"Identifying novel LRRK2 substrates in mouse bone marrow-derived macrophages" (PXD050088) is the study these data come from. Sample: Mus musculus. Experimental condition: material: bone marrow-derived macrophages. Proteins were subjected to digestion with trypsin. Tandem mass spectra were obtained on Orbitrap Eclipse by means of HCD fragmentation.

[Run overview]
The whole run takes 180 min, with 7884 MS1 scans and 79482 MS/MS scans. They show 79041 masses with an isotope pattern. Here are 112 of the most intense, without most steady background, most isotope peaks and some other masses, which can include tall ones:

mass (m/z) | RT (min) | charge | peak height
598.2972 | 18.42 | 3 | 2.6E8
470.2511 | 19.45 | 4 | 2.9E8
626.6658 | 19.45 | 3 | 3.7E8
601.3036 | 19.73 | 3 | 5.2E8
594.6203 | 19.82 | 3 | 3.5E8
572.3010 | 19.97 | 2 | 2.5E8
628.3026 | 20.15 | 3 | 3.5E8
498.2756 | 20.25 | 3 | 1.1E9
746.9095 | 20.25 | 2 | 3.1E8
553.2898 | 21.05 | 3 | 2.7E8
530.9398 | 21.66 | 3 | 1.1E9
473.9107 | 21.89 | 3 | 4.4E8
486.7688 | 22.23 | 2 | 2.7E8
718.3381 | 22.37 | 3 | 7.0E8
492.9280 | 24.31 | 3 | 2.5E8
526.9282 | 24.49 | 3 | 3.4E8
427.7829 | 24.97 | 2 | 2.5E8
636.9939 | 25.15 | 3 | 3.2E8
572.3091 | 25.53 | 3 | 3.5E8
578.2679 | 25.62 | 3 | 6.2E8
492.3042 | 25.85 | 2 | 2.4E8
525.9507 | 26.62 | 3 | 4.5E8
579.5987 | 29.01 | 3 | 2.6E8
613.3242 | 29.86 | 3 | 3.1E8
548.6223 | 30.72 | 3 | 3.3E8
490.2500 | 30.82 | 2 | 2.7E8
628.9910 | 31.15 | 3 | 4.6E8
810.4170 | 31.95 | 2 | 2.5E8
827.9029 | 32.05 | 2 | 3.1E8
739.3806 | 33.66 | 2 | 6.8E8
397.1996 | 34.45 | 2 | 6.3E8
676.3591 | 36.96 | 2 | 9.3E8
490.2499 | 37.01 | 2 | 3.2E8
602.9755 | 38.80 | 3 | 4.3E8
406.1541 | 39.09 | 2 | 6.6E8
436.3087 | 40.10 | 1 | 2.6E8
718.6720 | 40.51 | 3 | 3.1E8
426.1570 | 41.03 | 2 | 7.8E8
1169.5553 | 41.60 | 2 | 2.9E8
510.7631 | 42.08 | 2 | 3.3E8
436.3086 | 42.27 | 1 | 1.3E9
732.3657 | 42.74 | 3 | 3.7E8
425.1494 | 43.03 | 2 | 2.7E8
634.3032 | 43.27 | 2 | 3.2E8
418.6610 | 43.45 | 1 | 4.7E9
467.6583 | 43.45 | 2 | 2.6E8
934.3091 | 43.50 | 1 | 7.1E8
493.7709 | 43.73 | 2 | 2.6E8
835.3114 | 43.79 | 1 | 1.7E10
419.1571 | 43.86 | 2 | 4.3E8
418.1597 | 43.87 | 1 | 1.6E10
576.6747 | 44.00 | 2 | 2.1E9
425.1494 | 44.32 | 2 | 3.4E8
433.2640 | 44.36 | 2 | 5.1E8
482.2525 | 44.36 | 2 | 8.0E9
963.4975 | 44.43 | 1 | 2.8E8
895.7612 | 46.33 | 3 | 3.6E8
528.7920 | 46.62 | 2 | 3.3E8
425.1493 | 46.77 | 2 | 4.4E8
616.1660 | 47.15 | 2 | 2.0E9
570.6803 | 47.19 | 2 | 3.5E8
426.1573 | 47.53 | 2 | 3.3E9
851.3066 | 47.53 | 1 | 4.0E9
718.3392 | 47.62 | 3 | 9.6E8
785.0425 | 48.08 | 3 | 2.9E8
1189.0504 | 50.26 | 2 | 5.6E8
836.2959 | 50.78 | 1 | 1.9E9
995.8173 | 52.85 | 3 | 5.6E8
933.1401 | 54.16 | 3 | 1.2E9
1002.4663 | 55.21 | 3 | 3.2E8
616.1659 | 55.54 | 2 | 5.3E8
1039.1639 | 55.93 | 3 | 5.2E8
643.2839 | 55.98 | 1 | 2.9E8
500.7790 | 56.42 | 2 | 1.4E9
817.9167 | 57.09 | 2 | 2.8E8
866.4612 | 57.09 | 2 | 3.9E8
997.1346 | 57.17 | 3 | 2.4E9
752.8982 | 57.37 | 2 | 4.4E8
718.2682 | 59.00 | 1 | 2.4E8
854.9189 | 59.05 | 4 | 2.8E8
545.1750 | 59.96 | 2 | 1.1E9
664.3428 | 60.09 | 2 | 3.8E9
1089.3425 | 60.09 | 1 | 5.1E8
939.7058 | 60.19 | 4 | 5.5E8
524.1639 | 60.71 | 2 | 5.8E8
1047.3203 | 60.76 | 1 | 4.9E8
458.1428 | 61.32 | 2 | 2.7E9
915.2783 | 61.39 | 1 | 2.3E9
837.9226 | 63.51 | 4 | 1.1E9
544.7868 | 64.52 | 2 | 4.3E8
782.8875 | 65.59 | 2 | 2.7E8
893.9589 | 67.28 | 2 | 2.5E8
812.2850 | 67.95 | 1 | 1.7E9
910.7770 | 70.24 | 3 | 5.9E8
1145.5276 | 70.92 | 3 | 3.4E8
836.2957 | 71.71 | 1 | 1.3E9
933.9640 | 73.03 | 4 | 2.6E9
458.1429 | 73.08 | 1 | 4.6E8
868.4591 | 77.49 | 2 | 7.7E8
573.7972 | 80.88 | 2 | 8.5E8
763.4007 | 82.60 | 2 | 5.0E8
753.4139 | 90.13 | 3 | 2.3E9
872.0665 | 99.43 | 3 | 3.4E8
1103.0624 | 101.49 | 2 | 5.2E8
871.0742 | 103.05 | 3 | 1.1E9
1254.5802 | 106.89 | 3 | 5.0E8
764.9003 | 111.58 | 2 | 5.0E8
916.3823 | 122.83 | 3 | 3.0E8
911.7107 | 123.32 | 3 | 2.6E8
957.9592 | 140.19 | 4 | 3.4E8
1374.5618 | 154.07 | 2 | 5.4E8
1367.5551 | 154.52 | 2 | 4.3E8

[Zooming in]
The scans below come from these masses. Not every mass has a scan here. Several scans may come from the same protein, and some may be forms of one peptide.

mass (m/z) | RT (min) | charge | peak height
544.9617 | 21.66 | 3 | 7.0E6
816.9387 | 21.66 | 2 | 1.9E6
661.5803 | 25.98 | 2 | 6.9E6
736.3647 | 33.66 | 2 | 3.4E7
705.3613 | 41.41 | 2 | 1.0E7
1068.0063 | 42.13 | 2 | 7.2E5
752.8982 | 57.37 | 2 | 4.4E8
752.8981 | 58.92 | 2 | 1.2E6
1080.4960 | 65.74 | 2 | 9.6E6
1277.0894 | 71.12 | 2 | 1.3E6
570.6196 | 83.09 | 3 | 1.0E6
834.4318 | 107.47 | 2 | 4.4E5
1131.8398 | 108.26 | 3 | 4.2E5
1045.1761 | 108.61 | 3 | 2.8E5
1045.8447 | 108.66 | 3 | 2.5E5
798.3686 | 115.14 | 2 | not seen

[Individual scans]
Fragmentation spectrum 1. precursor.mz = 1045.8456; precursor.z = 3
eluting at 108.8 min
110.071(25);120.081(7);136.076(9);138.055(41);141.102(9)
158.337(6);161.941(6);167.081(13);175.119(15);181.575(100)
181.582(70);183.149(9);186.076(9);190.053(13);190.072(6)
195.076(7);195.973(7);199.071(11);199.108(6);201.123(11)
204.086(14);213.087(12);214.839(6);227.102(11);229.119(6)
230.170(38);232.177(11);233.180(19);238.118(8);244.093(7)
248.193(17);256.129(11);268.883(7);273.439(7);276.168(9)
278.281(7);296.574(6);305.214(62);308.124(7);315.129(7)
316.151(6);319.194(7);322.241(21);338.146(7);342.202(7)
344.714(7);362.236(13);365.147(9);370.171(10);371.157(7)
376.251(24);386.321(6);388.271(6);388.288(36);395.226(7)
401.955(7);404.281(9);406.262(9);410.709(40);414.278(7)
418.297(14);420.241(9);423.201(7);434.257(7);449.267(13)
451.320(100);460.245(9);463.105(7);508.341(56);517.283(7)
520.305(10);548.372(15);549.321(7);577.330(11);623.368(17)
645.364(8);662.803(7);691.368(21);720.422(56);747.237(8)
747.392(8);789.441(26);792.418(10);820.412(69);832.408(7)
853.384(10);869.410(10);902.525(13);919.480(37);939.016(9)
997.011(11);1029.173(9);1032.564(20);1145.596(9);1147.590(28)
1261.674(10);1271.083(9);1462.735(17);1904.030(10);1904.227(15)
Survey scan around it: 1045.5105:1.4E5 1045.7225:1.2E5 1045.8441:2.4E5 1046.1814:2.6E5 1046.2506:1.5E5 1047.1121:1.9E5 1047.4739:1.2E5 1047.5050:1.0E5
Fragment ions: 451.32 = y1 | 508.34 = y2 | 623.37 = y3 | 720.42 = y4 | 362.24 = b1 | 449.27 = b2 | 520.31 = b3 | 577.33 = b4 | 691.37 = b5 | 820.41 = b6 | 919.48 = b7 | 1032.56 = b8 | 1147.59 = b9 | 1462.74 = b12 | 789.44 = y5-98 | 869.41 = y5-18 | 395.23 = y5-98(2+) | 902.53 = y6-98 | 792.42 = a6 | 238.12 = internal PAS-18 | 256.13 = internal PAS | 316.15 = internal DLS | 342.20 = internal EVI | 370.17 = internal PASN | 371.16 = internal SDPA | 305.21 = cleaved tag
Call: (+304.21)-GSAGNEVIDLSDPASNSTNLS(+79.97)PDGK(+304.21) via the M+2 peak (99%)

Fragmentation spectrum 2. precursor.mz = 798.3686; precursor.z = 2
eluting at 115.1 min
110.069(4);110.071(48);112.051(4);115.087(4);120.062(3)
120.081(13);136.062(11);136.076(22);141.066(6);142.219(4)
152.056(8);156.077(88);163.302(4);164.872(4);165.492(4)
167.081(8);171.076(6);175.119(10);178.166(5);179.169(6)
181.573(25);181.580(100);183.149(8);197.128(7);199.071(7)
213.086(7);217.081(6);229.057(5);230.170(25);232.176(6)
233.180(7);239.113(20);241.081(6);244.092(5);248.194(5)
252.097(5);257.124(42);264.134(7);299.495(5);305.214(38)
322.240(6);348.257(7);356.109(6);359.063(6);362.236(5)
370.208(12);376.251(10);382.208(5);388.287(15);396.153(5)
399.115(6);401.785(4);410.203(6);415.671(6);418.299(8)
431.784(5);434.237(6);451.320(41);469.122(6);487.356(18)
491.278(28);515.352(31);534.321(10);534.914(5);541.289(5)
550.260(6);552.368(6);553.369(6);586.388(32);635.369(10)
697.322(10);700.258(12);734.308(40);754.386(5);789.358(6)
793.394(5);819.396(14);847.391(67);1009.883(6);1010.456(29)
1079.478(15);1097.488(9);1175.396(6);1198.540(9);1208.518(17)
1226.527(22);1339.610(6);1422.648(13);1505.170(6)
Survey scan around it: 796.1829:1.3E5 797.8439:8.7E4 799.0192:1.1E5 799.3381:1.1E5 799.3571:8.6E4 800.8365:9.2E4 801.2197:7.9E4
Fragment ions: 156.08 = y1 | 257.12 = y2 | 370.21 = y3 | 376.25 = b1 | 491.28 = b2 | 734.31 = b3 | 847.39 = b4 | 1010.46 = b5 | 1097.49 = b6 | 1226.53 = b7 | 1339.61 = b8 | 239.11 = y2-18 | 1079.48 = b6-18 | 1208.52 = b7-18 | 1422.65 = b9-18 | 348.26 = a1 | 819.40 = a4 | 1198.54 = a7 | 789.36 = p-18(2+) | 199.07 = internal SE-18 | 217.08 = internal SE | 359.06 = internal DY(+79.97) | 110.07 = immonium H | 136.08 = immonium Y | 305.21 = cleaved tag
Call: (+304.21)-ADY(+79.97)IYSELTH (99%)

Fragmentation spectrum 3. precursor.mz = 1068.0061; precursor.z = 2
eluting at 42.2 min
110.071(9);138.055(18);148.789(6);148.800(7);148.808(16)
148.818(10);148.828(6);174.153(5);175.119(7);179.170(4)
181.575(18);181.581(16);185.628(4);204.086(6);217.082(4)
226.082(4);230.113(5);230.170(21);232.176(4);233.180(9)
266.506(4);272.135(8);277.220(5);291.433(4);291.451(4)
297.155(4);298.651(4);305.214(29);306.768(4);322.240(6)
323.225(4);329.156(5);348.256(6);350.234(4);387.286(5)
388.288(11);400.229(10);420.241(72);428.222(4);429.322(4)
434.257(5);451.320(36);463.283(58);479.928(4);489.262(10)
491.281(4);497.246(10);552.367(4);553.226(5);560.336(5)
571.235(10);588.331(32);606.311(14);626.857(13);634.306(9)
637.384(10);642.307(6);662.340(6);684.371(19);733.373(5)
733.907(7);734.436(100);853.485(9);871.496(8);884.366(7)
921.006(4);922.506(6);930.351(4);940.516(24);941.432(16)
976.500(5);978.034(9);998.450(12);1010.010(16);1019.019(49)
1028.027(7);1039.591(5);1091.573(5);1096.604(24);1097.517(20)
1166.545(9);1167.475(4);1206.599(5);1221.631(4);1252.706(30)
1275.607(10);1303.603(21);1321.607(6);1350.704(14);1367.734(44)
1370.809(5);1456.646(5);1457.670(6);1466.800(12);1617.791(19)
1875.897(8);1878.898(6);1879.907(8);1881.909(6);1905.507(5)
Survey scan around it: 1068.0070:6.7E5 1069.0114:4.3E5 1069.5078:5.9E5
Fragment ions: none made
Call: no peptide assigned

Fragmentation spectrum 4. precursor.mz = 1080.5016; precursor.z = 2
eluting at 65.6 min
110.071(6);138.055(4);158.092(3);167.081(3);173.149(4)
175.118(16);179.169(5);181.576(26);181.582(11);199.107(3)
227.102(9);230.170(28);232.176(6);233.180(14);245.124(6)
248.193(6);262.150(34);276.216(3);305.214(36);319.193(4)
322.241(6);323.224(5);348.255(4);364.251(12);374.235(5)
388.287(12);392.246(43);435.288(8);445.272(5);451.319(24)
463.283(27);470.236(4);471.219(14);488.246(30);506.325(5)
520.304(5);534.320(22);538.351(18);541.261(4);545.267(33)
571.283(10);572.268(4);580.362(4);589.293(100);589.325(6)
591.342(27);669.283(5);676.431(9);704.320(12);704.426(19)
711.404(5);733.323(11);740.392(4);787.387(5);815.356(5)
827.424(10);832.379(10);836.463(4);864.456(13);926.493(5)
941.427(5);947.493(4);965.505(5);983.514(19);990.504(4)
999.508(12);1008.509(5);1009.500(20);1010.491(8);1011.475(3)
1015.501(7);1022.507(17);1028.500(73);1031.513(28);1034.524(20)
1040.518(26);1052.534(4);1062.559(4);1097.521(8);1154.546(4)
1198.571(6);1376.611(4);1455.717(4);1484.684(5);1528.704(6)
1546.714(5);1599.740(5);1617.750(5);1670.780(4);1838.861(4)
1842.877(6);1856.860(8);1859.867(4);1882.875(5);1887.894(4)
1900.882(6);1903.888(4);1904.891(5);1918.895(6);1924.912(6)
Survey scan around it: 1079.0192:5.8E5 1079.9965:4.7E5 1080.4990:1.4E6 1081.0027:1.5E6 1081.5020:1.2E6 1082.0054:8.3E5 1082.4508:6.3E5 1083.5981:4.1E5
Fragment ions: 175.12 = y1 | 262.15 = y2 | 488.25 = y4 | 589.29 = y5 | 704.32 = y6 | 832.38 = y7 | 1028.50 = y9 | 392.25 = b1 | 463.28 = b2 | 534.32 = b3 | 591.34 = b4 | 704.43 = b5 | 864.46 = b6 | 965.51 = b7 | 158.09 = y1-17 | 245.12 = y2-17 | 470.24 = y4-18 | 471.22 = y4-17 | 571.28 = y5-18 | 572.27 = y5-17 | 815.36 = y7-17 | 1010.49 = y9-18 | 1011.48 = y9-17 | 1097.52 = y10-98 | 1198.57 = y11-98 | 1528.70 = y14-98 | 1599.74 = y15-98 | 1670.78 = y16-98 | 445.27 = b2-18 | 947.49 = b7-18 | 1034.52 = b8-98 | 1887.89 = b16-98 | 364.25 = a1 | 435.29 = a2 | 506.33 = a3 | 676.43 = a5 | 836.46 = a6 | 1031.51 = p-98(2+) | 199.11 = internal TP | 227.10 = internal PE | 541.26 = internal PVQDT | 305.21 = cleaved tag
Call: (+304.21)-SAAGLC(+57.02)TS(+79.97)PVQDTPESR (99%)

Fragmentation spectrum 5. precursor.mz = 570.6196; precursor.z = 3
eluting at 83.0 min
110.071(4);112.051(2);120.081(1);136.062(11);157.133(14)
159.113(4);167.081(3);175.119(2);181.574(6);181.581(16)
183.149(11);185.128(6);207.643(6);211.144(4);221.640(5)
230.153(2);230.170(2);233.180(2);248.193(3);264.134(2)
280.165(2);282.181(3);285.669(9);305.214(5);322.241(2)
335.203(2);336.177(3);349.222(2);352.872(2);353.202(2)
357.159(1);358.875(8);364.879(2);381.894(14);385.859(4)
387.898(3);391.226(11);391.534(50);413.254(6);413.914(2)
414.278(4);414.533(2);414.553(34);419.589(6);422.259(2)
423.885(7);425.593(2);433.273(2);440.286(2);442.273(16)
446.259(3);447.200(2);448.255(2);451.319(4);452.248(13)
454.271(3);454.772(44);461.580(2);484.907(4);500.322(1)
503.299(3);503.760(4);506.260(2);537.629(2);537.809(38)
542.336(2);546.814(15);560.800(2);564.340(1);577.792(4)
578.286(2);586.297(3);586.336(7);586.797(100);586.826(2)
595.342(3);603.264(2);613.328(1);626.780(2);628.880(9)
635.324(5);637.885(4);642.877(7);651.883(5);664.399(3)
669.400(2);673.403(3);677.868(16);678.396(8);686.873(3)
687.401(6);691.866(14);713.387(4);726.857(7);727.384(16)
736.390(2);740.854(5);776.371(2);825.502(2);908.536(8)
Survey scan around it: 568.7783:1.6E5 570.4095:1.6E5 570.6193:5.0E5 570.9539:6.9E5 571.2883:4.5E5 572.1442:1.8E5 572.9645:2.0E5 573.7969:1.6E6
Fragment ions: none made
Call: no reliable match

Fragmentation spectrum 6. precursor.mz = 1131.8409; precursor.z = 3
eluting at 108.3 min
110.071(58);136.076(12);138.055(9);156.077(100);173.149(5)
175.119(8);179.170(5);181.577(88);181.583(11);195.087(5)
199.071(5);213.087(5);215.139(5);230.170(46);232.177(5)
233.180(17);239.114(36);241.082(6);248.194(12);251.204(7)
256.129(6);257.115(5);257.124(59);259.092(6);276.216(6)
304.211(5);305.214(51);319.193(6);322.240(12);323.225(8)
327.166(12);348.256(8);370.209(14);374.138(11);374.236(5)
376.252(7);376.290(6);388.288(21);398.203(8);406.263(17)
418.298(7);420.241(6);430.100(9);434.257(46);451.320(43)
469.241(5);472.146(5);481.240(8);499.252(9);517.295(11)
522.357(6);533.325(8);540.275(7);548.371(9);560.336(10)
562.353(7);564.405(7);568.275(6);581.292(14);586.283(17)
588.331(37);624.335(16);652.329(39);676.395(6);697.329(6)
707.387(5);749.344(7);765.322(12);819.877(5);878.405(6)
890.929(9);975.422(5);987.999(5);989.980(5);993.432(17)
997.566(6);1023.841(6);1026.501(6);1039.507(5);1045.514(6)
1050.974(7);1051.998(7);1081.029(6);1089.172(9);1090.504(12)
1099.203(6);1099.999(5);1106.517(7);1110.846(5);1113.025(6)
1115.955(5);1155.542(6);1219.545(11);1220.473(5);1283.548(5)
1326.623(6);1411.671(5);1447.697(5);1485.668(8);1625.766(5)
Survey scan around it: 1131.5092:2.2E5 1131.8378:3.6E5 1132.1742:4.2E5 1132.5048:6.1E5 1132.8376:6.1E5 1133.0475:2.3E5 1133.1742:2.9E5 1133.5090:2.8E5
Relative to scan 2, this peptide measures about 1797.78 Da heavier. The peaks in common include scan 2's y1, y2 and y3.
Fragment ions: 156.08 = y1 | 257.12 = y2 | 370.21 = y3 | 499.25 = y4 | 586.28 = y5 | 749.34 = y6 | 890.93 = y12(2+) | 434.26 = b1 | 581.29 = b2 | 652.33 = b3 | 1283.55 = b8 | 1052.00 = b14(2+) | 239.11 = y2-18 | 481.24 = y4-18 | 568.28 = y5-18 | 517.30 = b2-64 | 588.33 = b3-64 | 878.41 = b5-18 | 1090.50 = b7-64 | 1219.55 = b8-64 | 406.26 = a1 | 624.34 = a3 | 374.14 = internal PM(+15.99)E | 430.10 = internal ADY(+79.97) | 472.15 = internal DY(+79.97)I | 676.40 = internal DGK(+304.21)A | 110.07 = immonium H | 136.08 = immonium Y | 305.21 = cleaved tag
Call: (+304.21)-EM(+15.99)APM(+15.99)EEEGGTDGK(+304.21)ADY(+79.97)IYSELTH (80%) or (+304.21)-EM(+15.99)APM(+15.99)EEEGGTDGK(+304.21)ADYIY(+79.97)SELTH (15%)
Same sequence; the site is what is uncertain.

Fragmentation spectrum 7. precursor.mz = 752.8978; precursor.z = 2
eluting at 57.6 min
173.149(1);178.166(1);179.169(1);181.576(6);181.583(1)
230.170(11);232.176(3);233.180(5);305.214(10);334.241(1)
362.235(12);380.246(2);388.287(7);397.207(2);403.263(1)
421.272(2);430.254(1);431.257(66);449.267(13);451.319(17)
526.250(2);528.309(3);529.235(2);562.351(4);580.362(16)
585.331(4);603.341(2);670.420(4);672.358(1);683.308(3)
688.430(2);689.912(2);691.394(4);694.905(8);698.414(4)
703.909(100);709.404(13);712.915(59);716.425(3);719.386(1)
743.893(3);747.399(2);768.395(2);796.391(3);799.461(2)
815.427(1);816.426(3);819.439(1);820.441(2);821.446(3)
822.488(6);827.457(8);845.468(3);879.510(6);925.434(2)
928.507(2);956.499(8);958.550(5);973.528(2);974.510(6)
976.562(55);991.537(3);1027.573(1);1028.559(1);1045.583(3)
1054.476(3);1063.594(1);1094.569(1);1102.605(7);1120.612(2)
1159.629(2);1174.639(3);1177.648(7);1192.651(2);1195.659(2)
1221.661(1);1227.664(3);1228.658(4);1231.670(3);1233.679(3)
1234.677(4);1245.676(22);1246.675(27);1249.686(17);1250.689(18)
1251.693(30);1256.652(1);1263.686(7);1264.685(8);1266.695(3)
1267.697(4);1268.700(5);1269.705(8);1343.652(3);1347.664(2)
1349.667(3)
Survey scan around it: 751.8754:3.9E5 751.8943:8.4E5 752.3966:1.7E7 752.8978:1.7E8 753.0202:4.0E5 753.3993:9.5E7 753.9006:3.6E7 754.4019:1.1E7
Fragment ions: 451.32 = y1 | 580.36 = y2 | 709.40 = y3 | 822.49 = y4 | 879.51 = y5 | 976.56 = y6 | 362.24 = b1 | 529.24 = b2 | 683.31 = b4 | 796.39 = b5 | 925.43 = b6 | 1054.48 = b7 | 562.35 = y2-18 | 691.39 = y3-18 | 958.55 = y6-18 | 1045.58 = y7-98 | 431.26 = b2-98 | 528.31 = b3-98 | 585.33 = b4-98 | 698.41 = b5-98 | 827.46 = b6-98 | 956.50 = b7-98 | 334.24 = a1 | 768.40 = a5 | 703.91 = p-98(2+) | 743.89 = p-18(2+) | 397.21 = internal PGLE | 526.25 = internal PGLEE | 305.21 = cleaved tag
Call: (+304.21)-GS(+79.97)PGLEEK(+304.21) (99%)

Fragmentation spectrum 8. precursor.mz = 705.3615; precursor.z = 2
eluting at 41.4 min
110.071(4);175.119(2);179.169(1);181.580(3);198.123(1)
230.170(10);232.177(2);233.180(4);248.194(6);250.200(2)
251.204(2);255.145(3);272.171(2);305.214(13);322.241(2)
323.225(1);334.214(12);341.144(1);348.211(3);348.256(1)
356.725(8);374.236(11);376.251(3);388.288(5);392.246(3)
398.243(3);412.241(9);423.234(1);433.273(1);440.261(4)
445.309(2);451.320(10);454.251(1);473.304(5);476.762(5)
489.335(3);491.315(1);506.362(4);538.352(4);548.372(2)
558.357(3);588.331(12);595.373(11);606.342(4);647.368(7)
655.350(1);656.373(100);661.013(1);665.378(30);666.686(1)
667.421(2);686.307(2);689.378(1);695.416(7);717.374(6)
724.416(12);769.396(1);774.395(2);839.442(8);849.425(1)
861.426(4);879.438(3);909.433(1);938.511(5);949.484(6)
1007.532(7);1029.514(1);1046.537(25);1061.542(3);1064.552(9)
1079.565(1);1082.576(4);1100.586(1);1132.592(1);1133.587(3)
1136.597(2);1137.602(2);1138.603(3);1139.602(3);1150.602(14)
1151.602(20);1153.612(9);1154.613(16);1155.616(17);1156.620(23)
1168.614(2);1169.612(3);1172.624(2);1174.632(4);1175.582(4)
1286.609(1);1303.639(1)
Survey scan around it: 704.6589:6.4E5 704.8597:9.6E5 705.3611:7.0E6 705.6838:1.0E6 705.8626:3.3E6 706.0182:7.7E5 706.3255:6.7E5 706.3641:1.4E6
Fragment ions: 451.32 = y1 | 538.35 = y2 | 595.37 = y3 | 724.42 = y4 | 839.44 = y5 | 938.51 = y6 | 686.31 = b3 | 473.30 = b2-98 | 588.33 = b3-98 | 717.37 = b4-98 | 774.40 = b5-98 | 861.43 = b6-98 | 656.37 = p-98(2+) | 305.21 = cleaved tag
Call: (+304.21)-S(+79.97)VDEGSK(+304.21) (99%)

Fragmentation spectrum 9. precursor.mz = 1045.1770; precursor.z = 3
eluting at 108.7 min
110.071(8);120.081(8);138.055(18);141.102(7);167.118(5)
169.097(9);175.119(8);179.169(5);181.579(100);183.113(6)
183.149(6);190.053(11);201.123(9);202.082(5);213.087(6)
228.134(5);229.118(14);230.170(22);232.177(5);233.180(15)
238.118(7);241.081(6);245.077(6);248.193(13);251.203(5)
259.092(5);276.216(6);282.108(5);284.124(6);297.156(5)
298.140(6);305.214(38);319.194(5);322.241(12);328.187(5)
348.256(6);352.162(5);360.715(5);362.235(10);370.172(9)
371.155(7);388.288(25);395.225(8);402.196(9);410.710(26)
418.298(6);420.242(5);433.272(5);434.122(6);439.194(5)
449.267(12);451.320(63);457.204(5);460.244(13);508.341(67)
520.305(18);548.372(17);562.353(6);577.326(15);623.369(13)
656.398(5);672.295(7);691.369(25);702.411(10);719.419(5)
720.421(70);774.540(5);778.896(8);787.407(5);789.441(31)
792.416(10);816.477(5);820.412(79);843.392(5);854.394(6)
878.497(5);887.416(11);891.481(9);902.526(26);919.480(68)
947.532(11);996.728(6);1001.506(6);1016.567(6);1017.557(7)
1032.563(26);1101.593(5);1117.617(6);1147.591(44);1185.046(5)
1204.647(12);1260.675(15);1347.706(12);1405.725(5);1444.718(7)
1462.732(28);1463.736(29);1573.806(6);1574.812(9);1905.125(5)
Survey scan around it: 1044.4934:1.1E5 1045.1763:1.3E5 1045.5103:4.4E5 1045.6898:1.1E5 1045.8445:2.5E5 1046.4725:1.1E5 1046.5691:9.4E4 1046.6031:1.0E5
Fragment ions: 451.32 = y1 | 508.34 = y2 | 623.37 = y3 | 720.42 = y4 | 360.72 = y4(2+) | 887.42 = y5 | 362.24 = b1 | 449.27 = b2 | 520.31 = b3 | 577.33 = b4 | 691.37 = b5 | 820.41 = b6 | 919.48 = b7 | 1032.56 = b8 | 1147.59 = b9 | 1260.68 = b10 | 1347.71 = b11 | 1462.73 = b12 | 702.41 = y4-18 | 789.44 = y5-98 | 395.23 = y5-98(2+) | 902.53 = y6-98 | 1016.57 = y7-98 | 1117.62 = y8-98 | 1204.65 = y9-98 | 1405.73 = y11-98 | 1573.81 = y13-98 | 787.41 = y13-98(2+) | 1444.72 = b12-18 | 792.42 = a6 | 891.48 = a7 | 141.10 = internal PA-28 | 169.10 = internal PA | 183.11 = internal LS-18 | 201.12 = internal LS | 202.08 = internal SN | 213.09 = internal DP | 228.13 = internal NL | 229.12 = internal EV | 284.12 = internal DPA | 328.19 = internal VID | 370.17 = internal PASN | 371.16 = internal SDPA | 457.20 = internal PASNS | 305.21 = cleaved tag | 1463.74 = b12 isotope | 1574.81 = y13-98 isotope
Call: (+304.21)-GSAGNEVIDLSDPASNSTNLS(+79.97)PDGK(+304.21) (99%)

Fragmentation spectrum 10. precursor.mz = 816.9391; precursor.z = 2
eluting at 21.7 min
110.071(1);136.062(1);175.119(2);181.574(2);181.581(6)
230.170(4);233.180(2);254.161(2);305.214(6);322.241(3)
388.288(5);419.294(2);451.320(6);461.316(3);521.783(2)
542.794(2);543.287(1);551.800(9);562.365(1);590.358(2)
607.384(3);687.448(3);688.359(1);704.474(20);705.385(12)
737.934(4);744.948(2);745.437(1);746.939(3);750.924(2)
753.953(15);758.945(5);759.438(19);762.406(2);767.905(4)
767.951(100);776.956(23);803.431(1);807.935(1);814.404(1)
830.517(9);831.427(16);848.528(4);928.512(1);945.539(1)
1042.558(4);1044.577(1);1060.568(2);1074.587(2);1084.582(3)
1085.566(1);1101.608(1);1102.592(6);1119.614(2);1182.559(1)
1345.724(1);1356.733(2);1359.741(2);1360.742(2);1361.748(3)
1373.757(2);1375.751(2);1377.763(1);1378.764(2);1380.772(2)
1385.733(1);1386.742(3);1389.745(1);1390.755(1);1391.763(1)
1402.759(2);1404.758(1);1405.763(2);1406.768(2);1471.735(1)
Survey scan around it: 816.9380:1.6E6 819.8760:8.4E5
Fragment ions: 451.32 = y1 | 704.47 = y3 | 461.32 = b1 | 590.36 = b2 | 705.39 = b3 | 762.41 = b4 | 1182.56 = b7 | 687.45 = y3-17 | 830.52 = y5-98 | 945.54 = y6-98 | 1074.59 = y7-98 | 688.36 = b3-17 | 831.43 = b5-98 | 1084.58 = b7-98 | 542.79 = b7-98(2+) | 562.37 = a2 | 767.95 = p-98(2+) | 807.94 = p-18(2+) | 254.16 = internal PR | 305.21 = cleaved tag
Call: (+304.21)-REDGS(+79.97)PRK(+304.21) (99%)

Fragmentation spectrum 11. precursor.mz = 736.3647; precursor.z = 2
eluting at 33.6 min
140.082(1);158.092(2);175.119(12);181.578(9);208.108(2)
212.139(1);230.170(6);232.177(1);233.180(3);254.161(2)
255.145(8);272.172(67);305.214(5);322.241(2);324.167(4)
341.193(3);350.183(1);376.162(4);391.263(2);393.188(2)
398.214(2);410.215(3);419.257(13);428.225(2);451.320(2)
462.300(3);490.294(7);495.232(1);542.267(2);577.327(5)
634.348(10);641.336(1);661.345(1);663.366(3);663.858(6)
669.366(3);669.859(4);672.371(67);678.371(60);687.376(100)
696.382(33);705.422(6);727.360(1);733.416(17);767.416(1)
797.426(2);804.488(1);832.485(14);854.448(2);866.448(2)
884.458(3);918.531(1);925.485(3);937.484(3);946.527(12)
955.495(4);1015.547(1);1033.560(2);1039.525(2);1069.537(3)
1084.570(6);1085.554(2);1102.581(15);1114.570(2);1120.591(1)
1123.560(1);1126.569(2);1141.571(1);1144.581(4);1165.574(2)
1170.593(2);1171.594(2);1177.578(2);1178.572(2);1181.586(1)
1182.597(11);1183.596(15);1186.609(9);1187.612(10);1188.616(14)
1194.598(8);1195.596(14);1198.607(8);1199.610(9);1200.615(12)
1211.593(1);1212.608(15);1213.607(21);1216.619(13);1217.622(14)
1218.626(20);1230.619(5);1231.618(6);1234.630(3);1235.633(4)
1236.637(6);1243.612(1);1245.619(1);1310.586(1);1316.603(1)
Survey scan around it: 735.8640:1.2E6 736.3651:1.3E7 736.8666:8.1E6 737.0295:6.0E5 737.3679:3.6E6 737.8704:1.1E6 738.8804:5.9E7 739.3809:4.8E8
Fragment ions: 175.12 = y1 | 272.17 = y2 | 419.26 = b1 | 490.29 = b2 | 577.33 = b3 | 634.35 = b4 | 733.42 = b5 | 832.49 = b6 | 946.53 = b7 | 1033.56 = b8 | 158.09 = y1-17 | 254.16 = y2-18 | 255.15 = y2-17 | 341.19 = y3-98 | 428.23 = y4-98 | 542.27 = y5-98 | 641.34 = y6-98 | 797.43 = y8-98 | 884.46 = y9-98 | 955.50 = y10-98 | 1015.55 = b8-18 | 1102.58 = b9-98 | 391.26 = a1 | 462.30 = a2 | 705.42 = a5 | 804.49 = a6 | 918.53 = a7 | 687.38 = p-98(2+) | 727.36 = p-18(2+) | 305.21 = cleaved tag
Call: (+304.21)-NASGVVNSS(+79.97)PR (99%)

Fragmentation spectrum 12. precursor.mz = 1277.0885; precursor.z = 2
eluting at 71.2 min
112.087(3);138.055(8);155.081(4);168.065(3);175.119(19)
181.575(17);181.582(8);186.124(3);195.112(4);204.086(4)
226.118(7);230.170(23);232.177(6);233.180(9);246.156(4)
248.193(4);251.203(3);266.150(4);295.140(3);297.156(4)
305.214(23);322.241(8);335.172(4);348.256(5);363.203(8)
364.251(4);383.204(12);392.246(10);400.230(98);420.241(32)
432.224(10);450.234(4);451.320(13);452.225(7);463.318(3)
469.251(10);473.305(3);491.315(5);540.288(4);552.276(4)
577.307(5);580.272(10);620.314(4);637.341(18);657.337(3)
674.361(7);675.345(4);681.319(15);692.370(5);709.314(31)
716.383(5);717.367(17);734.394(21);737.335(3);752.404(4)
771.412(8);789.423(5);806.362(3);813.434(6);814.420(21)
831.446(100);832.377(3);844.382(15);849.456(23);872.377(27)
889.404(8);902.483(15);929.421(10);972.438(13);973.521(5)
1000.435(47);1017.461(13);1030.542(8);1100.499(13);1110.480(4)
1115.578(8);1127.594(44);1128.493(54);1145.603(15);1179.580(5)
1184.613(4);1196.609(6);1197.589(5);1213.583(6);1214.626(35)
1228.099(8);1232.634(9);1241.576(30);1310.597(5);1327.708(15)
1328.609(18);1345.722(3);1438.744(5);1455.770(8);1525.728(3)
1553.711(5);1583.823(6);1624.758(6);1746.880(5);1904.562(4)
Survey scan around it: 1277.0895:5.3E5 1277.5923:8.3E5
Fragment ions: 175.12 = y1 | 246.16 = y2 | 400.23 = y4 | 832.38 = y8 | 929.42 = y9 | 420.24 = b1 | 580.27 = b2 | 709.31 = b3 | 872.38 = b4 | 1000.44 = b5 | 1128.49 = b6 | 1241.58 = b7 | 1328.61 = b8 | 1553.71 = b11 | 1624.76 = b12 | 383.20 = y4-17 | 469.25 = y5-98 | 540.29 = y6-98 | 637.34 = y7-98 | 734.39 = y8-98 | 831.45 = y9-98 | 902.48 = y10-98 | 973.52 = y11-98 | 1030.54 = y12-98 | 1127.59 = y13-98 | 1214.63 = y14-98 | 1327.71 = y15-98 | 1455.77 = y16-98 | 1583.82 = y17-98 | 1746.88 = y18-98 | 1110.48 = b6-18 | 1310.60 = b8-18 | 392.25 = a1 | 552.28 = a2 | 681.32 = a3 | 844.38 = a4 | 972.44 = a5 | 1100.50 = a6 | 1213.58 = a7 | 1525.73 = a11 | 1228.10 = p-98(2+) | 155.08 = internal PG | 195.11 = internal PP | 226.12 = internal PGA | 266.15 = internal APP | 297.16 = internal PGAA | 363.20 = internal APPP | 112.09 = immonium R-17 | 305.21 = cleaved tag
Call: (+304.21)-DC(+57.02)EYQQISPGAAPPPAS(+79.97)PGAR (99%)

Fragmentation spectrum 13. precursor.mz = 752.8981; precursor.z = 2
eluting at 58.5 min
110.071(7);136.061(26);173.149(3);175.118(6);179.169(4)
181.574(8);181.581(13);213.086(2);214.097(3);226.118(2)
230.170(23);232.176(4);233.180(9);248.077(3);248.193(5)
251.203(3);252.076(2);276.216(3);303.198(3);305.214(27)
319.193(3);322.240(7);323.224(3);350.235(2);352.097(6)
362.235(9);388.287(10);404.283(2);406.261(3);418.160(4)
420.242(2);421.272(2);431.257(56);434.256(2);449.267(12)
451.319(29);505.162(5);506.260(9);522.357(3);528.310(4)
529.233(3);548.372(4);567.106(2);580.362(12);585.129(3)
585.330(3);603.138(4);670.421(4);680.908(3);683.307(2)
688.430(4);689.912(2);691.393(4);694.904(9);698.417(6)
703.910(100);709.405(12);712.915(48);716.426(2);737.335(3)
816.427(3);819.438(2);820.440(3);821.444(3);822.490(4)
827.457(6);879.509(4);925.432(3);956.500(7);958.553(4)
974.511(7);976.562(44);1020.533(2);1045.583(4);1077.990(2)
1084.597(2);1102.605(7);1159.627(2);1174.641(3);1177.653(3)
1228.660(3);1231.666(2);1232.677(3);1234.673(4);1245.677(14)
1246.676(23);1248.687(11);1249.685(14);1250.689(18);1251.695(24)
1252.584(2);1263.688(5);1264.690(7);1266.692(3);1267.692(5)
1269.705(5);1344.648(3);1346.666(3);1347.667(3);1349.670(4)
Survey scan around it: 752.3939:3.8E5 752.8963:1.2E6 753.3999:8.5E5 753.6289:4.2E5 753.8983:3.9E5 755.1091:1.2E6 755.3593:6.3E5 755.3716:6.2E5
Same precursor as scan 7. Shared peaks include scan 7's b4, b6, y1, y2, y3, y4, y5 and y6.
Fragment ions: 451.32 = y1 | 580.36 = y2 | 709.41 = y3 | 822.49 = y4 | 879.51 = y5 | 976.56 = y6 | 362.24 = b1 | 529.23 = b2 | 683.31 = b4 | 925.43 = b6 | 691.39 = y3-18 | 958.55 = y6-18 | 1045.58 = y7-98 | 431.26 = b2-98 | 528.31 = b3-98 | 585.33 = b4-98 | 698.42 = b5-98 | 827.46 = b6-98 | 956.50 = b7-98 | 703.91 = p-98(2+) | 305.21 = cleaved tag
Call: (+304.21)-GS(+79.97)PGLEEK(+304.21) (99%)

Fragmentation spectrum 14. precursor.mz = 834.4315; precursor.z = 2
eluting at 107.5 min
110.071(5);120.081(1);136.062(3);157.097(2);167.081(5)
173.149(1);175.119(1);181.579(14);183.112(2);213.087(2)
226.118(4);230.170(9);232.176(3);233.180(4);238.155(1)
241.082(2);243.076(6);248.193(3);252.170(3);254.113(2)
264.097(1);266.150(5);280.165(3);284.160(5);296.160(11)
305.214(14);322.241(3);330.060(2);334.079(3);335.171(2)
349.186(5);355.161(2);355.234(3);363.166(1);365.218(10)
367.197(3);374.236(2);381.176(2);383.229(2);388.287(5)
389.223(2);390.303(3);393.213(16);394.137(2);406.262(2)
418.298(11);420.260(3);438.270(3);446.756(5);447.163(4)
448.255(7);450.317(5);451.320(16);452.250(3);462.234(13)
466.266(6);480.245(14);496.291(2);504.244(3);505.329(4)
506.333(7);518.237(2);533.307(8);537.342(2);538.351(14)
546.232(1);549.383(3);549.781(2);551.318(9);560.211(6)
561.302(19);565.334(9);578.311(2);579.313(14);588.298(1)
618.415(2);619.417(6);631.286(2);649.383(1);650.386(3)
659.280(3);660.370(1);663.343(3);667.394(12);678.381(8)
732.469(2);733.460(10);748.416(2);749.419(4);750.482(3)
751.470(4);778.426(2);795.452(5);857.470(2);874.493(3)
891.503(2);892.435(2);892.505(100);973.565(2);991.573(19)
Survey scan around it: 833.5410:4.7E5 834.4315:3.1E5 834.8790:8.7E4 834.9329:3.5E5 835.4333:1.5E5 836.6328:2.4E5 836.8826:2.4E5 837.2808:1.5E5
Fragment ions: 451.32 = y1 | 538.35 = y2 | 667.39 = y3 | 795.45 = y4 | 892.51 = y5 | 991.57 = y6 | 496.29 = y6(2+) | 394.14 = b3 | 649.38 = y3-18 | 778.43 = y4-17 | 874.49 = y5-18 | 973.57 = y6-18 | 296.16 = b3-98 | 393.21 = b4-98 | 480.25 = b5-98 | 560.21 = b5-18 | 579.31 = b6-98 | 659.28 = b6-18 | 678.38 = b7-98 | 226.12 = internal PQ | 266.15 = internal PSV-18 | 284.16 = internal PSV | 355.16 = internal PQE | 383.23 = internal PSVV | 305.21 = cleaved tag
Call: (+42.01)-ALS(+79.97)PSVVPQESK(+304.21) (99%)

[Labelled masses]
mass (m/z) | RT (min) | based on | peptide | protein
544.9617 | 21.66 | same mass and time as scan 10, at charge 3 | (+304.21)-REDGS(+79.97)PRK(+304.21) | Usp6nl
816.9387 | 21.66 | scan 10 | (+304.21)-REDGS(+79.97)PRK(+304.21) | Usp6nl
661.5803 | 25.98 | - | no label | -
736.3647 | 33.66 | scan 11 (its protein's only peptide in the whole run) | (+304.21)-NASGVVNSS(+79.97)PR | Maco1 (rests on one peptide)
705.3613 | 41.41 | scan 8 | (+304.21)-S(+79.97)VDEGSK(+304.21) | Usp6nl (or a close relative)
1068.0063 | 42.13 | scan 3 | no label | -
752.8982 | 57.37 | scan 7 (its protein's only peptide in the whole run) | (+304.21)-GS(+79.97)PGLEEK(+304.21) | Dok2 (rests on one peptide)
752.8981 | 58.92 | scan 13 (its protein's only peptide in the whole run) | (+304.21)-GS(+79.97)PGLEEK(+304.21) | Dok2 (rests on one peptide)
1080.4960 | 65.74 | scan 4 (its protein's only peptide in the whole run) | (+304.21)-SAAGLC(+57.02)TS(+79.97)PVQDTPESR | Plekhm1 (rests on one peptide)
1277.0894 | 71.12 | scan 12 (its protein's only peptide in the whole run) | (+304.21)-DC(+57.02)EYQQISPGAAPPPAS(+79.97)PGAR | Zdhhc18 (rests on one peptide)
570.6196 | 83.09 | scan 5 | no label | -
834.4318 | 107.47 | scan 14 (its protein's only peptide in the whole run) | (+42.01)-ALS(+79.97)PSVVPQESK(+304.21) | Dtwd1 (rests on one peptide)
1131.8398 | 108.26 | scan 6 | (+304.21)-EM(+15.99)APM(+15.99)EEEGGTDGK(+304.21)ADY(+79.97)IYSELTH (site uncertain) | Milr1
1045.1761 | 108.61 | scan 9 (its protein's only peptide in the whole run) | (+304.21)-GSAGNEVIDLSDPASNSTNLS(+79.97)PDGK(+304.21) | N4bp1 (rests on one peptide)
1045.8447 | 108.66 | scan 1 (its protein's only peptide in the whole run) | (+304.21)-GSAGNEVIDLSDPASNSTNLS(+79.97)PDGK(+304.21) via the M+2 peak | N4bp1 (rests on one peptide)
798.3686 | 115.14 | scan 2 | (+304.21)-ADY(+79.97)IYSELTH | Milr1

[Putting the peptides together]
- Scans 2 and 6: 2 peptides of Allergin-1 (Milr1, Q3TB92). These scans cover residues 223-246 of its 246 residues.
- Scans 8 and 10: 2 peptides of USP6 N-terminal-like protein (Usp6nl, Q80XC3). These scans cover residues 401-408 and 433-439 of its 819 residues. 1 of the peptides could also come from a close relative.